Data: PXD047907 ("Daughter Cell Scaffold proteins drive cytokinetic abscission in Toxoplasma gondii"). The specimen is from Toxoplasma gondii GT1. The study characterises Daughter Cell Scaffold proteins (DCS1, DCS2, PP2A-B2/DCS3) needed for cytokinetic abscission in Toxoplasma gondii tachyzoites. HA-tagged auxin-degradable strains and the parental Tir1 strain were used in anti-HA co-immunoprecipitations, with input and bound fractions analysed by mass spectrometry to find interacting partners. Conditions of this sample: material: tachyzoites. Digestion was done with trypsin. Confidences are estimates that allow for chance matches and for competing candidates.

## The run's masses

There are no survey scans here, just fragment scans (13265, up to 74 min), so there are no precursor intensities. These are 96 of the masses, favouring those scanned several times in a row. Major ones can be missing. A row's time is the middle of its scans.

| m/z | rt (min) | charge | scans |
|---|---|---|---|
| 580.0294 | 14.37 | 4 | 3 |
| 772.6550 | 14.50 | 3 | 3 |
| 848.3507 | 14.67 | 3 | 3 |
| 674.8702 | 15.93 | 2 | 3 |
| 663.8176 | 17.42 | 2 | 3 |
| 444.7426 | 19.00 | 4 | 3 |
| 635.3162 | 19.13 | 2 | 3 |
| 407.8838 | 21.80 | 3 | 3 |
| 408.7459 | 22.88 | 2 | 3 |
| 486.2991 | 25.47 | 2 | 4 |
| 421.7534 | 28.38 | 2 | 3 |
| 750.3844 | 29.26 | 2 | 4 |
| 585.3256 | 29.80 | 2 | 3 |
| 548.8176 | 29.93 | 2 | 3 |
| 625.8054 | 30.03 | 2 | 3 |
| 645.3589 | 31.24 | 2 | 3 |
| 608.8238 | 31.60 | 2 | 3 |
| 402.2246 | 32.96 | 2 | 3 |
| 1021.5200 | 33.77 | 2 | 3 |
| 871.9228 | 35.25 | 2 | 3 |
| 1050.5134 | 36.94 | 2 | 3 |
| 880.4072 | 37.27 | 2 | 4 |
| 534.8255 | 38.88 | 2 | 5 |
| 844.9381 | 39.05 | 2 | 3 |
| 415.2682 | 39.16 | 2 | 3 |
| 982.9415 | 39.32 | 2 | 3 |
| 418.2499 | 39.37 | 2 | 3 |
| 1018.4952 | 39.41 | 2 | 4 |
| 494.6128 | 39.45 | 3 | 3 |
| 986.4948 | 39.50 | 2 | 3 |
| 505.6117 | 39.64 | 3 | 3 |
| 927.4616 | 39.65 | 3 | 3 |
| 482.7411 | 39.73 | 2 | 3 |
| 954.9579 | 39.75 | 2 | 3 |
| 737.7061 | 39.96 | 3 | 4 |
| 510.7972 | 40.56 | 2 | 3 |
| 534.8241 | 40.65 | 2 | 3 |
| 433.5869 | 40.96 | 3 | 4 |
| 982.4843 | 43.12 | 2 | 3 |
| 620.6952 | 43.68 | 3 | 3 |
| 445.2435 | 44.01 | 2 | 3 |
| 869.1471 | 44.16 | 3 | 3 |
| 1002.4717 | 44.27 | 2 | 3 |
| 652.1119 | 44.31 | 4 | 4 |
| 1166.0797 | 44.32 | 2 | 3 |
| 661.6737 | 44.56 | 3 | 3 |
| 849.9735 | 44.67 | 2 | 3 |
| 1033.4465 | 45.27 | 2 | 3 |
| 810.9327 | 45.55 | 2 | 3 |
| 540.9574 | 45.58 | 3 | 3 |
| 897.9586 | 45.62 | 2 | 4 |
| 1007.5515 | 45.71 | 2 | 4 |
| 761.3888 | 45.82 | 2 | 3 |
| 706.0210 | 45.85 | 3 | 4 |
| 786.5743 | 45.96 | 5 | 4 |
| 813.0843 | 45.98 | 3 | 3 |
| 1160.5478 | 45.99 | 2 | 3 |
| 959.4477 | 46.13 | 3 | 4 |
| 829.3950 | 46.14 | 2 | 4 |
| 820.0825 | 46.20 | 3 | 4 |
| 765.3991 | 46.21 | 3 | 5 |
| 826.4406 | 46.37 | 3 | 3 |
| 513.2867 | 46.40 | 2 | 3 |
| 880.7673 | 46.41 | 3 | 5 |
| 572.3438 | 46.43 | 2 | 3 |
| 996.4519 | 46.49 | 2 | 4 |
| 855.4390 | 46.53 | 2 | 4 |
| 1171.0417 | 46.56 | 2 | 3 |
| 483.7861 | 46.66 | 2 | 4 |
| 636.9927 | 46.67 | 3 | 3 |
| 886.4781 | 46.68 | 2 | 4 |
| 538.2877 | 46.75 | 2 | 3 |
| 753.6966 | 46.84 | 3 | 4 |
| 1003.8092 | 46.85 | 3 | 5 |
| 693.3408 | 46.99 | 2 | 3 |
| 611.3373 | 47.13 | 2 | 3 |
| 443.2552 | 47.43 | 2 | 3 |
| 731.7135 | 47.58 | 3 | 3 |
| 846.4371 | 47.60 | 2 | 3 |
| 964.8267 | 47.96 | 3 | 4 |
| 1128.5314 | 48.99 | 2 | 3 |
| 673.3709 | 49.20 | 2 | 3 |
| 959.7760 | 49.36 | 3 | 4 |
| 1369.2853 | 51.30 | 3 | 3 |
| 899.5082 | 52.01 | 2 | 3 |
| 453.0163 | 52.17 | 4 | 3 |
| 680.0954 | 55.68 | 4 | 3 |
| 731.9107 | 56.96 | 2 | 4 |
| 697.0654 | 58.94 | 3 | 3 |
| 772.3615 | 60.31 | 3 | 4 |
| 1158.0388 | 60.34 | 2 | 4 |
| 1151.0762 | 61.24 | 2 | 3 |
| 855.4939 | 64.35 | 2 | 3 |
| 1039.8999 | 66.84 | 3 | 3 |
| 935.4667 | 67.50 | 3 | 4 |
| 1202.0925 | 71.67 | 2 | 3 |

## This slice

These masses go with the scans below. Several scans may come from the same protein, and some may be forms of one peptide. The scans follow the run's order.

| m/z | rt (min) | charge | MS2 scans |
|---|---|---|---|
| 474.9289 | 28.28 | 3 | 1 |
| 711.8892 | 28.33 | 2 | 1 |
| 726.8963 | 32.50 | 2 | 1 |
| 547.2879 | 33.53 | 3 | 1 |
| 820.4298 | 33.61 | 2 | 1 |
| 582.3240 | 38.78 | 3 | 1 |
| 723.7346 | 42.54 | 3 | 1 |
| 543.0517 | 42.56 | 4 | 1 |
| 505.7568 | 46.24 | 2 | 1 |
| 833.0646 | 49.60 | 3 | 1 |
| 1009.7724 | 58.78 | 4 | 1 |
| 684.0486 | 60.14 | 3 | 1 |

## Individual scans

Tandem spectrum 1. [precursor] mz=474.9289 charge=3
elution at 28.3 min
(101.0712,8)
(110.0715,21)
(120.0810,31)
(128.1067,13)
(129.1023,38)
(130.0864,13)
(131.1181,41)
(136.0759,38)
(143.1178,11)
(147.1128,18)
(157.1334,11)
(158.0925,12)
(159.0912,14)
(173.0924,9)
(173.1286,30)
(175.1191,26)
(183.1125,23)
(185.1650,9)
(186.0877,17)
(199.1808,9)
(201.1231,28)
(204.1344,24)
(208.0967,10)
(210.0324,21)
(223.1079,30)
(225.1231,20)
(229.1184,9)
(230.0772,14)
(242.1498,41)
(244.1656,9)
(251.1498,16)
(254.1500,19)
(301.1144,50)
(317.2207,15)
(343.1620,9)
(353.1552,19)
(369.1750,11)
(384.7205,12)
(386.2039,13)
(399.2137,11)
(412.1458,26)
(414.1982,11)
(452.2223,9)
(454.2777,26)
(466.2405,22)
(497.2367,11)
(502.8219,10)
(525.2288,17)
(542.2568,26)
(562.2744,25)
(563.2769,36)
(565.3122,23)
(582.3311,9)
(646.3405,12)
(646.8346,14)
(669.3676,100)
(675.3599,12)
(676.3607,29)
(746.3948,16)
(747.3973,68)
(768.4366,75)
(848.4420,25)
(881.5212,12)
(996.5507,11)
Leading candidate: LQANDIVSQHLGK [0.99]
Source protein: Ribosomal protein RPL7 (TGGT1_314810, A0A125YUF5)
Matched peaks: y1 at 147.1128, y2 at 204.1344, y3 at 317.2207, y4 at 454.2777, y5 at 582.3311, y6 at 669.3676, y7 at 768.4366, y7^2 at 384.7205, y8 at 881.5212, y9 at 996.5507, b2 at 242.1498, b5 at 542.2568, y1-H2O at 129.1023, y1-NH3 at 130.0864, y5-NH3 at 565.3122, y12-H2O^2 at 646.3405, y12-NH3^2 at 646.8346, b2-NH3 at 225.1231, b5-NH3 at 525.2288, internal AND at 301.1144, internal NDI at 343.1620, internal SQH at 353.1552, internal ANDI at 414.1982, internal VSQH at 452.2223, internal SQHL at 466.2405, Q immonium at 101.0712, H immonium at 110.0715

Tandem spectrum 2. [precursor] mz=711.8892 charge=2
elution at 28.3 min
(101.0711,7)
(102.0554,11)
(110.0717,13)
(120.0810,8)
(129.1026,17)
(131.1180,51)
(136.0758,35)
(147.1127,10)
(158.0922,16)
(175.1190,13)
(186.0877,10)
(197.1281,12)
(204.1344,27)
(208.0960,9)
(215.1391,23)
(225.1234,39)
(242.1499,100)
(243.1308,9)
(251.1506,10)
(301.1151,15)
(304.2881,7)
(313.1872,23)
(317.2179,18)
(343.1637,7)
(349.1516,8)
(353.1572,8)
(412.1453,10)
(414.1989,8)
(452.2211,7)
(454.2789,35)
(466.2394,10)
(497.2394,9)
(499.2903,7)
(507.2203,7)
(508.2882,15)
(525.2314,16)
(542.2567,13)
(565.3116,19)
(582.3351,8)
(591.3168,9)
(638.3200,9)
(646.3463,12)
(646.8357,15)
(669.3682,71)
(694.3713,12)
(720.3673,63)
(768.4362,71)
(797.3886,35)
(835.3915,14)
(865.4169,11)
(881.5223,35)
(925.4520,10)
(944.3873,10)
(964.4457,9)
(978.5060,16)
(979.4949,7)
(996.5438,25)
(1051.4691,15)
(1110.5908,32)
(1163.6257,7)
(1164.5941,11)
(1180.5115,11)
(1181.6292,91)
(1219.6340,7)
Same neutral mass as scan 1, in a different charge state and at about the same time. Recurring here: scan 1's y2, y3, y4, y5, y6, y7, y8 and y9.
Leading candidate: LQANDIVSQHLGK [0.99]
Source protein: Ribosomal protein RPL7 (TGGT1_314810, A0A125YUF5)
Matched peaks: y1 at 147.1127, y2 at 204.1344, y3 at 317.2179, y4 at 454.2789, y5 at 582.3351, y6 at 669.3682, y7 at 768.4362, y8 at 881.5223, y9 at 996.5438, y10 at 1110.5908, y11 at 1181.6292, y11^2 at 591.3168, b2 at 242.1499, b3 at 313.1872, b5 at 542.2567, b11 at 1219.6340, y1-H2O at 129.1026, y5-NH3 at 565.3116, y11-H2O at 1163.6257, y11-NH3 at 1164.5941, y12-H2O^2 at 646.3463, y12-NH3^2 at 646.8357, b2-NH3 at 225.1234, b5-NH3 at 525.2314, b6-NH3 at 638.3200, internal AN-CO at 158.0922, internal AN at 186.0877, internal HL at 251.1506, internal AND at 301.1151, internal NDI at 343.1637, internal SQH at 353.1572, internal ANDI at 414.1989, internal SQHL at 466.2394, Q immonium at 101.0711, H immonium at 110.0717
Probably co-isolated: ELESEDPDYAVR [z=2] - y1 at 175.1190, y4 at 508.2882, y6 at 720.3673, y7 at 835.3915, y9 at 1051.4691, y10 at 1180.5115

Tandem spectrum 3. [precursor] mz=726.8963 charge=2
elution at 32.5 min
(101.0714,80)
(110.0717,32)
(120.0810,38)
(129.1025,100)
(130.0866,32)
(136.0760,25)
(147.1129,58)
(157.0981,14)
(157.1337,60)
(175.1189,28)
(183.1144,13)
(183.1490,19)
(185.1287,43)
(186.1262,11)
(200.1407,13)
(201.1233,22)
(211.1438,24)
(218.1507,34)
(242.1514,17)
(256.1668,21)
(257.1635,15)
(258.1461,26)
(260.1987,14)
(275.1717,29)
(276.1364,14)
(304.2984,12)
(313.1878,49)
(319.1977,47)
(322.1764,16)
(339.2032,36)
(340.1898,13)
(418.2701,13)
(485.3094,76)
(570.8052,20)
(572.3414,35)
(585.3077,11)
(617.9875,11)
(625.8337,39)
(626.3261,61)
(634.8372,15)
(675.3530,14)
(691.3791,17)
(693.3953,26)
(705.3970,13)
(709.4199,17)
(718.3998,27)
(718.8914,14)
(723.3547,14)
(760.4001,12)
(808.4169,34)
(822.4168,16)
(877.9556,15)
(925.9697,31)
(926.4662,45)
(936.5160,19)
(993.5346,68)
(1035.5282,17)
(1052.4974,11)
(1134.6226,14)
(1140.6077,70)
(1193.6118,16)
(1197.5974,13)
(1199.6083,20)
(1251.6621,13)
Leading candidate: ALQFGKDFQVTAK [0.99]
Source protein: S15 sporozoite-expressed protein (TGGT1_216650, S7UKW3)
Matched peaks: y1 at 147.1129, y2 at 218.1507, y3 at 319.1977, y4 at 418.2701, y6 at 693.3953, y7 at 808.4169, y8 at 936.5160, y9 at 993.5346, y10 at 1140.6077, y10^2 at 570.8052, y11^2 at 634.8372, y12^2 at 691.3791, b2 at 185.1287, b3 at 313.1878, b7 at 760.4001, b9 at 1035.5282, y1-H2O at 129.1025, y1-NH3 at 130.0866, y2-H2O at 200.1407, y2-NH3 at 201.1233, y11-H2O^2 at 625.8337, y11-NH3^2 at 626.3261, a2 at 157.1337, internal GK at 186.1262, internal LQ at 242.1514, internal QF at 276.1364, Q immonium at 101.0714, F immonium at 120.0810

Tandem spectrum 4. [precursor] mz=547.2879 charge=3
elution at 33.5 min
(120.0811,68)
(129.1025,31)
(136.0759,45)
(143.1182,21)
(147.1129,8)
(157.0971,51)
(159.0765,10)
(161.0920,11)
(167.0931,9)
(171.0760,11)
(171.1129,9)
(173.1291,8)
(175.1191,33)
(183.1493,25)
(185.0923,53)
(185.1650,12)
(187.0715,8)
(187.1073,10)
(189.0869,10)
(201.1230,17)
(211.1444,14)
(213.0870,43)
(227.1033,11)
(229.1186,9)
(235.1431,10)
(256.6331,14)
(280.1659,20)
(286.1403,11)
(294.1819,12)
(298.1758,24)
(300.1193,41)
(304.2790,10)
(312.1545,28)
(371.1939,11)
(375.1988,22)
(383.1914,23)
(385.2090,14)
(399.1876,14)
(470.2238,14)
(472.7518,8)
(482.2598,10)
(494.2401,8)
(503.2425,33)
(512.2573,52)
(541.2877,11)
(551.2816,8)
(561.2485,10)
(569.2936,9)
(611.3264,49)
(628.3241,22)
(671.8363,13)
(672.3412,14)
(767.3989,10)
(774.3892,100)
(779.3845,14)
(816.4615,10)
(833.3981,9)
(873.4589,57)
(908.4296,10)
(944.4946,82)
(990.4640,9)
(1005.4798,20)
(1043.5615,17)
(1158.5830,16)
Leading candidate: SPISPDVAVYVHAER [0.99]
Source protein: S15 sporozoite-expressed protein (TGGT1_216650, S7UKW3)
Matched peaks: y1 at 175.1191, y3 at 375.1988, y4 at 512.2573, y4^2 at 256.6331, y5 at 611.3264, y6 at 774.3892, y7 at 873.4589, y8 at 944.4946, y8^2 at 472.7518, y9 at 1043.5615, y10 at 1158.5830, y11^2 at 628.3241, y12^2 at 671.8363, b2 at 185.0923, b3 at 298.1758, b4 at 385.2090, b5 at 482.2598, b8 at 767.3989, b3-H2O at 280.1659, a2 at 157.0971, parent-H2O^3 at 541.2877, internal VA-CO at 143.1182, internal VA at 171.1129, internal IS-CO at 173.1291, internal PI-CO at 183.1493, internal IS at 201.1230, internal PI at 211.1444, internal PD at 213.0870, internal DVA at 286.1403, internal SPD at 300.1193, internal PDV at 312.1545, internal PDVA at 383.1914, internal SPDV at 399.1876, Y immonium at 136.0759, y12^2 iso1 at 672.3412

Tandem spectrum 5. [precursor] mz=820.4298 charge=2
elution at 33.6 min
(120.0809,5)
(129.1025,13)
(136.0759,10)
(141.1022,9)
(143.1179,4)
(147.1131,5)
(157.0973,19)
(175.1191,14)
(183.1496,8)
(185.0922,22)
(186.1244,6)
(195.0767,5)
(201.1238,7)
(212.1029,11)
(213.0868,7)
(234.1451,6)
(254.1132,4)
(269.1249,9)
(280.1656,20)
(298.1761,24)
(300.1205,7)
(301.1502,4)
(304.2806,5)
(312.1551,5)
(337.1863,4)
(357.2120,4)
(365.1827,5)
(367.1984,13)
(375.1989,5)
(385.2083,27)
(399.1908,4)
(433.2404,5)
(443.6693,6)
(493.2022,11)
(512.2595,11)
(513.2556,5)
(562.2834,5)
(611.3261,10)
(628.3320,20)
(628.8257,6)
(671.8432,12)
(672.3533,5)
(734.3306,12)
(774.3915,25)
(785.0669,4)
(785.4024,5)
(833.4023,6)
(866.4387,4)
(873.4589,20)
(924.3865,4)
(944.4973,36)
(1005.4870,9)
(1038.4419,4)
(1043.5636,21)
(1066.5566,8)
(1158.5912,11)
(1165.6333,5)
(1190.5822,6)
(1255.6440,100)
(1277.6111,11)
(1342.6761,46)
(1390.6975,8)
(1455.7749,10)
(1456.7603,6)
The same neutral mass as scan 4, at another charge and at about the same time. Shared peaks include scan 4's y5, y6, y7, y8, y9, y10, y11^2 and y12^2.
Leading candidate: SPISPDVAVYVHAER [0.99]
Source protein: S15 sporozoite-expressed protein (TGGT1_216650, S7UKW3)
Matched peaks: y1 at 175.1191, y3 at 375.1989, y4 at 512.2595, y5 at 611.3261, y6 at 774.3915, y7 at 873.4589, y8 at 944.4973, y9 at 1043.5636, y10 at 1158.5912, y11 at 1255.6440, y11^2 at 628.3320, y12 at 1342.6761, y12^2 at 671.8432, b2 at 185.0922, b3 at 298.1761, b4 at 385.2083, b3-H2O at 280.1656, b4-H2O at 367.1984, a2 at 157.0973, a4 at 357.2120, internal IS at 201.1238, internal PD at 213.0868, internal SPD at 300.1205, internal PDV at 312.1551, internal SPDV at 399.1908, Y immonium at 136.0759

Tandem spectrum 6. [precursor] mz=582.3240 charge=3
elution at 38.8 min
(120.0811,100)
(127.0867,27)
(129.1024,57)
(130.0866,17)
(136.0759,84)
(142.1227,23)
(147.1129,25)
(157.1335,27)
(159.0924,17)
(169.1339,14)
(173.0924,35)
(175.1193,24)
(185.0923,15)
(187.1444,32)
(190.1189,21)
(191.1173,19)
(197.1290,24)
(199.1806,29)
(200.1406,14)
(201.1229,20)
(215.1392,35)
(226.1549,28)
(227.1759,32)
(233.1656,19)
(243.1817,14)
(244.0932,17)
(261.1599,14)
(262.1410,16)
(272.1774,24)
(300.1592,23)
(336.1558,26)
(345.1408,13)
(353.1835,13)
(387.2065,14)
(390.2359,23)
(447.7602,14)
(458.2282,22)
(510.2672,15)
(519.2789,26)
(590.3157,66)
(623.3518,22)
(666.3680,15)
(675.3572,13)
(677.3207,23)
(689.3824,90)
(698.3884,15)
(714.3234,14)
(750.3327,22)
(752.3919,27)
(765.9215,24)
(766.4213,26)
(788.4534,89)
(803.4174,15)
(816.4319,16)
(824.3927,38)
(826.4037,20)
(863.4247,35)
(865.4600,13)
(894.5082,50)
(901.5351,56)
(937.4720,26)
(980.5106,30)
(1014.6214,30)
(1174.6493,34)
Leading candidate: LTENLC[Carbamidomethyl]LLVVAEKDK [0.99]
Source protein: S15 sporozoite-expressed protein (TGGT1_216650, S7UKW3)
Matched peaks: y1 at 147.1129, y2 at 262.1410, y3 at 390.2359, y4 at 519.2789, y5 at 590.3157, y6 at 689.3824, y7 at 788.4534, y8 at 901.5351, y9 at 1014.6214, y10 at 1174.6493, y13^2 at 765.9215, y14^2 at 816.4319, b2 at 215.1392, b4 at 458.2282, y1-H2O at 129.1024, y1-NH3 at 130.0866, b2-H2O at 197.1290, b6-NH3 at 714.3234, b7-H2O at 826.4037, a2 at 187.1444, internal TEN at 345.1408, internal LC[Carbamidomethyl]L at 387.2065, y13^2 iso1 at 766.4213

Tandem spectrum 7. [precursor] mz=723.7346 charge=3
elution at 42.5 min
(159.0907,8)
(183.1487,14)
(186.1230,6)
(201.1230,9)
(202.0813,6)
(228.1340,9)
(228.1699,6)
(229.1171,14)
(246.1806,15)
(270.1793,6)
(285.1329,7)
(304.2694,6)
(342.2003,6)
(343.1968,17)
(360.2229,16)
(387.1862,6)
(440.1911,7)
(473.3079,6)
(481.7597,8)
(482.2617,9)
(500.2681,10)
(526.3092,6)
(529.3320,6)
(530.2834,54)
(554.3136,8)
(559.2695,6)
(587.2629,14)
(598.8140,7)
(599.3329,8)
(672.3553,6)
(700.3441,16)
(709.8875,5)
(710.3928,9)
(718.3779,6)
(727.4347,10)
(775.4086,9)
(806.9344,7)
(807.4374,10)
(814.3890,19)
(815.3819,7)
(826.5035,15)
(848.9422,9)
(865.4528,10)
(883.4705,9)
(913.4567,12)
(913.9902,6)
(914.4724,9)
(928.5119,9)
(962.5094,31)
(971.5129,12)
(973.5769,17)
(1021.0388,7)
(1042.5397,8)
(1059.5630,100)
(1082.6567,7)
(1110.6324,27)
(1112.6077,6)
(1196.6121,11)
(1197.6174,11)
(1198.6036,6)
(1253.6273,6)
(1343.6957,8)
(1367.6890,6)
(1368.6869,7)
Leading candidate: KVDTIGLVFHPPNMFINVK [0.99]
Source protein: S15 sporozoite-expressed protein (TGGT1_216650, S7UKW3)
Matched peaks: y2 at 246.1806, y3 at 360.2229, y4 at 473.3079, y7 at 865.4528, y8 at 962.5094, y8^2 at 481.7597, y9 at 1059.5630, y9^2 at 530.2834, y10 at 1196.6121, y10^2 at 598.8140, y11 at 1343.6957, y11^2 at 672.3553, y14^2 at 806.9344, y16^2 at 913.9902, y17^2 at 971.5129, y18^2 at 1021.0388, b2 at 228.1699, b3 at 343.1968, b7 at 727.4347, b8 at 826.5035, b9 at 973.5769, b10 at 1110.6324, b13^2 at 709.8875, b14^2 at 775.4086, b15^2 at 848.9422, y9-NH3 at 1042.5397, internal IN at 228.1340, internal GLV at 270.1793, internal FH at 285.1329, internal DTIG at 387.1862, internal PPNMF at 587.2629, internal PPNMFI at 700.3441, y8^2 iso1 at 482.2617, b13^2 iso1 at 710.3928, y14^2 iso1 at 807.4374, y10 iso1 at 1197.6174

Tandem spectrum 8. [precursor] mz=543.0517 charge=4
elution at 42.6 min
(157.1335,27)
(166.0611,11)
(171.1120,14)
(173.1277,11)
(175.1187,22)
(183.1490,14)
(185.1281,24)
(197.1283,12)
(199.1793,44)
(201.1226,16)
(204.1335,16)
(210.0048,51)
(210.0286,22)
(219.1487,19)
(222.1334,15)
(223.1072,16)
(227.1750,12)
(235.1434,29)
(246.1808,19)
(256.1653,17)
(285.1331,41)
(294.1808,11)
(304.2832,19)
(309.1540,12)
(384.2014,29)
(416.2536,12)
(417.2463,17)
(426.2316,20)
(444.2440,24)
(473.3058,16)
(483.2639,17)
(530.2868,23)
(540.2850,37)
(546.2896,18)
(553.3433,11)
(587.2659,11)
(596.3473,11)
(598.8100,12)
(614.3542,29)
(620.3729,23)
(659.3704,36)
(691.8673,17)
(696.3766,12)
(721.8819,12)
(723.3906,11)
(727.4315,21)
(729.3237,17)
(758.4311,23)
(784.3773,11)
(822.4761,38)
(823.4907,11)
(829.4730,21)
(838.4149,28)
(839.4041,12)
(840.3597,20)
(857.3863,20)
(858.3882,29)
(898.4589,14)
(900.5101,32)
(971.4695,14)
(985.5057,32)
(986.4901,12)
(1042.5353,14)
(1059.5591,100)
The same neutral mass as scan 7, in a different charge state and at about the same time. Recurring here: scan 7's b7, y2, y4, y9, y9^2 and y10^2.
Leading candidate: KVDTIGLVFHPPNMFINVK [0.90]
Source protein: S15 sporozoite-expressed protein (TGGT1_216650, S7UKW3)
Matched peaks: y2 at 246.1808, y4 at 473.3058, y5 at 620.3729, y9 at 1059.5591, y9^2 at 530.2868, y10^2 at 598.8100, y12^2 at 721.8819, b4 at 444.2440, b6 at 614.3542, b7 at 727.4315, y9-NH3 at 1042.5353, b4-H2O at 426.2316, internal PPN at 309.1540, internal VFH at 384.2014, internal GLVF at 417.2463, internal PPNMF at 587.2659

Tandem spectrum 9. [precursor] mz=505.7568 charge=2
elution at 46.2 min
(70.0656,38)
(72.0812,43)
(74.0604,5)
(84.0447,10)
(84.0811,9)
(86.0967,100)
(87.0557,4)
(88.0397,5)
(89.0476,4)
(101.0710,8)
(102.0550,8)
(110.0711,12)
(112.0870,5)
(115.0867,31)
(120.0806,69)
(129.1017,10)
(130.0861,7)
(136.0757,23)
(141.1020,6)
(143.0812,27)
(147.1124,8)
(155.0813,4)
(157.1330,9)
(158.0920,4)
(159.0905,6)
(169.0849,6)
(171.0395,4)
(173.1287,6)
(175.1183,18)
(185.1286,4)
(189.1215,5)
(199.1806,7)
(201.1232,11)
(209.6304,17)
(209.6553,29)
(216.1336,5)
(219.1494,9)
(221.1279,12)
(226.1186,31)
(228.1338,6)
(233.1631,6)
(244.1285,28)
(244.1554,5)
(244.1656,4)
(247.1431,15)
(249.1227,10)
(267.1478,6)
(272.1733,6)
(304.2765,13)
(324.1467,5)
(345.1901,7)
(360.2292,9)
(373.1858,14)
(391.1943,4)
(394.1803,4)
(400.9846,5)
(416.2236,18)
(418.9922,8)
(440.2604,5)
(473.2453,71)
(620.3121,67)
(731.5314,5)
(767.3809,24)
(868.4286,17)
Leading candidate: KDFFNSPR [0.98]
Source protein: GCC2 and GCC3 domain-containing protein (TGGT1_207480, S7VSC3)
Matched peaks: y1 at 175.1183, y2 at 272.1733, y4 at 473.2453, y5 at 620.3121, y6 at 767.3809, b2 at 244.1285, b3 at 391.1943, y1-NH3 at 158.0920, b2-H2O at 226.1186, b3-H2O at 373.1858, a2 at 216.1336, P immonium at 70.0656, K-NH3 immonium at 84.0811, N immonium at 87.0557, D immonium at 88.0397, R-NH3 immonium at 112.0870, F immonium at 120.0806

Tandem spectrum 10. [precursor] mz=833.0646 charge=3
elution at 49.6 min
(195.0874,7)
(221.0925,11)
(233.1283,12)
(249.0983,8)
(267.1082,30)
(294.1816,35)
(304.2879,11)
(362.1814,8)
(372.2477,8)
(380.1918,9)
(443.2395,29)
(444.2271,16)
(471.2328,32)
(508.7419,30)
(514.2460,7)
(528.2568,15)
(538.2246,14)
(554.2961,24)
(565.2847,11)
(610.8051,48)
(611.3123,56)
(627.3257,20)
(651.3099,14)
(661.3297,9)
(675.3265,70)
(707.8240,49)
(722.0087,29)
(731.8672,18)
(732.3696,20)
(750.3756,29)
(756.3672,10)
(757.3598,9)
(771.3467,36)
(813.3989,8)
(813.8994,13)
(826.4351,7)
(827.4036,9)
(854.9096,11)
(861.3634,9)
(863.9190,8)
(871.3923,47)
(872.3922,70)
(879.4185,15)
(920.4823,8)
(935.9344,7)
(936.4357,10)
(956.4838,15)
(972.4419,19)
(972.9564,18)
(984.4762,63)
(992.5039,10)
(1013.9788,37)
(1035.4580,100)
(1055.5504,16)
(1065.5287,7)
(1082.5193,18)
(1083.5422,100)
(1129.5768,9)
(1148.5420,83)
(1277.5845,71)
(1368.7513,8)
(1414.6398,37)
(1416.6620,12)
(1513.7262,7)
Leading candidate: YGIHGVEDLVHEIYTC[Carbamidomethyl]GPYFK [0.99]
Source protein: Ribosomal protein RPL7 (TGGT1_314810, A0A125YUF5)
Matched peaks: y2 at 294.1816, y4 at 554.2961, y5 at 611.3123, y6 at 771.3467, y7 at 872.3922, y8 at 1035.4580, y9 at 1148.5420, y10 at 1277.5845, y11 at 1414.6398, y11^2 at 707.8240, y12 at 1513.7262, y12^2 at 757.3598, y13^2 at 813.8994, y15^2 at 935.9344, y17^2 at 1013.9788, y18^2 at 1082.5193, y18^3 at 722.0087, b2 at 221.0925, b4 at 471.2328, b5 at 528.2568, b6 at 627.3257, b7 at 756.3672, b8 at 871.3923, b9 at 984.4762, b10 at 1083.5422, b11^2 at 610.8051, b12^2 at 675.3265, b13^2 at 731.8672, b14^2 at 813.3989, b15^2 at 863.9190, b17^2 at 972.4419, b10-H2O at 1065.5287, b15-H2O^2 at 854.9096, a4 at 443.2395, a9 at 956.4838, a10 at 1055.5504, internal HG at 195.0874, internal HE-H2O at 249.0983, internal HE at 267.1082, internal HEI-H2O at 362.1814, internal HEI at 380.1918, b13^2 iso1 at 732.3696, y15^2 iso1 at 936.4357

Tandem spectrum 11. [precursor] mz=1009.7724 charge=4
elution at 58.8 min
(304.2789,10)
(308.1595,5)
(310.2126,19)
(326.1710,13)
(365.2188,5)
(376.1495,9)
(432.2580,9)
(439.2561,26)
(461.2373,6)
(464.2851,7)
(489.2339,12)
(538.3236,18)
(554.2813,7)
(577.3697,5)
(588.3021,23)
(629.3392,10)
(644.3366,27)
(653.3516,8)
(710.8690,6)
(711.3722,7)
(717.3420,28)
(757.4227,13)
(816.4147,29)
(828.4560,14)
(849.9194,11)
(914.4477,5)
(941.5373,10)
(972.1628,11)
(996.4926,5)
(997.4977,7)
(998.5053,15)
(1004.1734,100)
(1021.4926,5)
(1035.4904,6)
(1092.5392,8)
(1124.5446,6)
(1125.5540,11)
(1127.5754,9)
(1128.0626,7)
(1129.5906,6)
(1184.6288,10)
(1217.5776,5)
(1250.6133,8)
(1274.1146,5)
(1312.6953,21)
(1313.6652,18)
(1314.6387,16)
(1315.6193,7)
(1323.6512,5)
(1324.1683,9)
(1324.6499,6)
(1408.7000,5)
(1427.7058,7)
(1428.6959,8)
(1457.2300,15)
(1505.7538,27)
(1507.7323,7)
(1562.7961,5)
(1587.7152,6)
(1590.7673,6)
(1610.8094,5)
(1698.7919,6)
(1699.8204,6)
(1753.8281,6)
Leading candidate: YDPLVEVPLPPGIVIWTQHQYYDGAGWLALPDREK [0.99]
Source protein: S15 sporozoite-expressed protein (TGGT1_216650, S7UKW3)
Matched peaks: y3 at 432.2580, y5 at 644.3366, y6 at 757.4227, y7 at 828.4560, y8 at 941.5373, y10 at 1184.6288, y12 at 1312.6953, y13 at 1427.7058, y14 at 1590.7673, y15 at 1753.8281, y19^2 at 1124.5446, y20^2 at 1217.5776, y21^2 at 1274.1146, y22^2 at 1323.6512, y24^2 at 1408.7000, y25^2 at 1457.2300, y26^2 at 1505.7538, y26^3 at 1004.1734, y28^2 at 1610.8094, b3 at 376.1495, b4 at 489.2339, b5 at 588.3021, b6 at 717.3420, b7 at 816.4147, y22-H2O^2 at 1314.6387, a4 at 461.2373, internal PLV at 310.2126, internal DPL at 326.1710, internal LPPG at 365.2188, internal PLVE at 439.2561, internal PPGIV at 464.2851, internal PLVEV at 538.3236, internal PPGIVI at 577.3697

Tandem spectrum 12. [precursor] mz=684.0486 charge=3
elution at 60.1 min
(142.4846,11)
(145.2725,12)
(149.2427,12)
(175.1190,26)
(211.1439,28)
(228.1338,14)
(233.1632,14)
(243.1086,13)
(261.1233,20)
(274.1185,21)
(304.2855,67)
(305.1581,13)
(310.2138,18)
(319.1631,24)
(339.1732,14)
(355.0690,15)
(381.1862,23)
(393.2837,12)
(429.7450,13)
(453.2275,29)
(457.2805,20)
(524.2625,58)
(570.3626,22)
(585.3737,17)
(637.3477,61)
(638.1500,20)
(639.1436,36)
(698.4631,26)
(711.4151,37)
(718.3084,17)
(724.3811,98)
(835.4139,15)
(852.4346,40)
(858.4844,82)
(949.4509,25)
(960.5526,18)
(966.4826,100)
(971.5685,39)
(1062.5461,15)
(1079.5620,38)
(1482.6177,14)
Leading candidate: SWKPLVFILNQSLAMFR [0.99]
Source protein: S15 sporozoite-expressed protein (TGGT1_216650, S7UKW3)
Matched peaks: y1 at 175.1190, y3 at 453.2275, y4 at 524.2625, y5 at 637.3477, y6 at 724.3811, y7 at 852.4346, y8 at 966.4826, y9 at 1079.5620, b2 at 274.1185, b6 at 711.4151, b7 at 858.4844, b7^2 at 429.7450, b8 at 971.5685, y2-NH3 at 305.1581, y7-NH3 at 835.4139, y8-NH3 at 949.4509, y9-NH3 at 1062.5461, internal PL at 211.1439, internal LN at 228.1338, internal NQ at 243.1086, internal PLV at 310.2138, internal PLVF at 457.2805, internal PLVFI at 570.3626

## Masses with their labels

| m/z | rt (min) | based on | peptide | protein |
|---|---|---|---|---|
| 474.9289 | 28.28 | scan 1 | LQANDIVSQHLGK | Ribosomal protein RPL7 (A0A125YUF5) |
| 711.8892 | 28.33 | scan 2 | LQANDIVSQHLGK | Ribosomal protein RPL7 (A0A125YUF5) |
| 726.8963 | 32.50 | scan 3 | ALQFGKDFQVTAK | S15 sporozoite-expressed protein (S7UKW3) |
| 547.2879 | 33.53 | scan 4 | SPISPDVAVYVHAER | S15 sporozoite-expressed protein (S7UKW3) |
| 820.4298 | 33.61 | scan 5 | SPISPDVAVYVHAER | S15 sporozoite-expressed protein (S7UKW3) |
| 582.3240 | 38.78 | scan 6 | LTENLC[Carbamidomethyl]LLVVAEKDK | S15 sporozoite-expressed protein (S7UKW3) |
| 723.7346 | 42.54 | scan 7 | KVDTIGLVFHPPNMFINVK | S15 sporozoite-expressed protein (S7UKW3) |
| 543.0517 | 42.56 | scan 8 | KVDTIGLVFHPPNMFINVK | S15 sporozoite-expressed protein (S7UKW3) |
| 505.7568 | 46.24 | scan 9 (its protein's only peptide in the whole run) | KDFFNSPR | GCC2 and GCC3 domain-containing protein (S7VSC3) (rests on one peptide) |
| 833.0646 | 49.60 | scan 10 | YGIHGVEDLVHEIYTC[Carbamidomethyl]GPYFK | Ribosomal protein RPL7 (A0A125YUF5) |
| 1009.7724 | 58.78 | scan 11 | YDPLVEVPLPPGIVIWTQHQYYDGAGWLALPDREK | S15 sporozoite-expressed protein (S7UKW3) |
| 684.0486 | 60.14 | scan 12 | SWKPLVFILNQSLAMFR | S15 sporozoite-expressed protein (S7UKW3) |

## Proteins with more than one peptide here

- Scans 1, 2 and 10: 2 peptides of Ribosomal protein RPL7 (TGGT1_314810, A0A125YUF5). These scans cover residues 177-210 of its 258 residues.
- Scans 3, 4, 5, 6, 7, 8, 11 and 12: 6 peptides of S15 sporozoite-expressed protein (TGGT1_216650, S7UKW3). These scans cover residues 9-43, 101-115, 122-153, 241-259 and 269-281 of its 400 residues.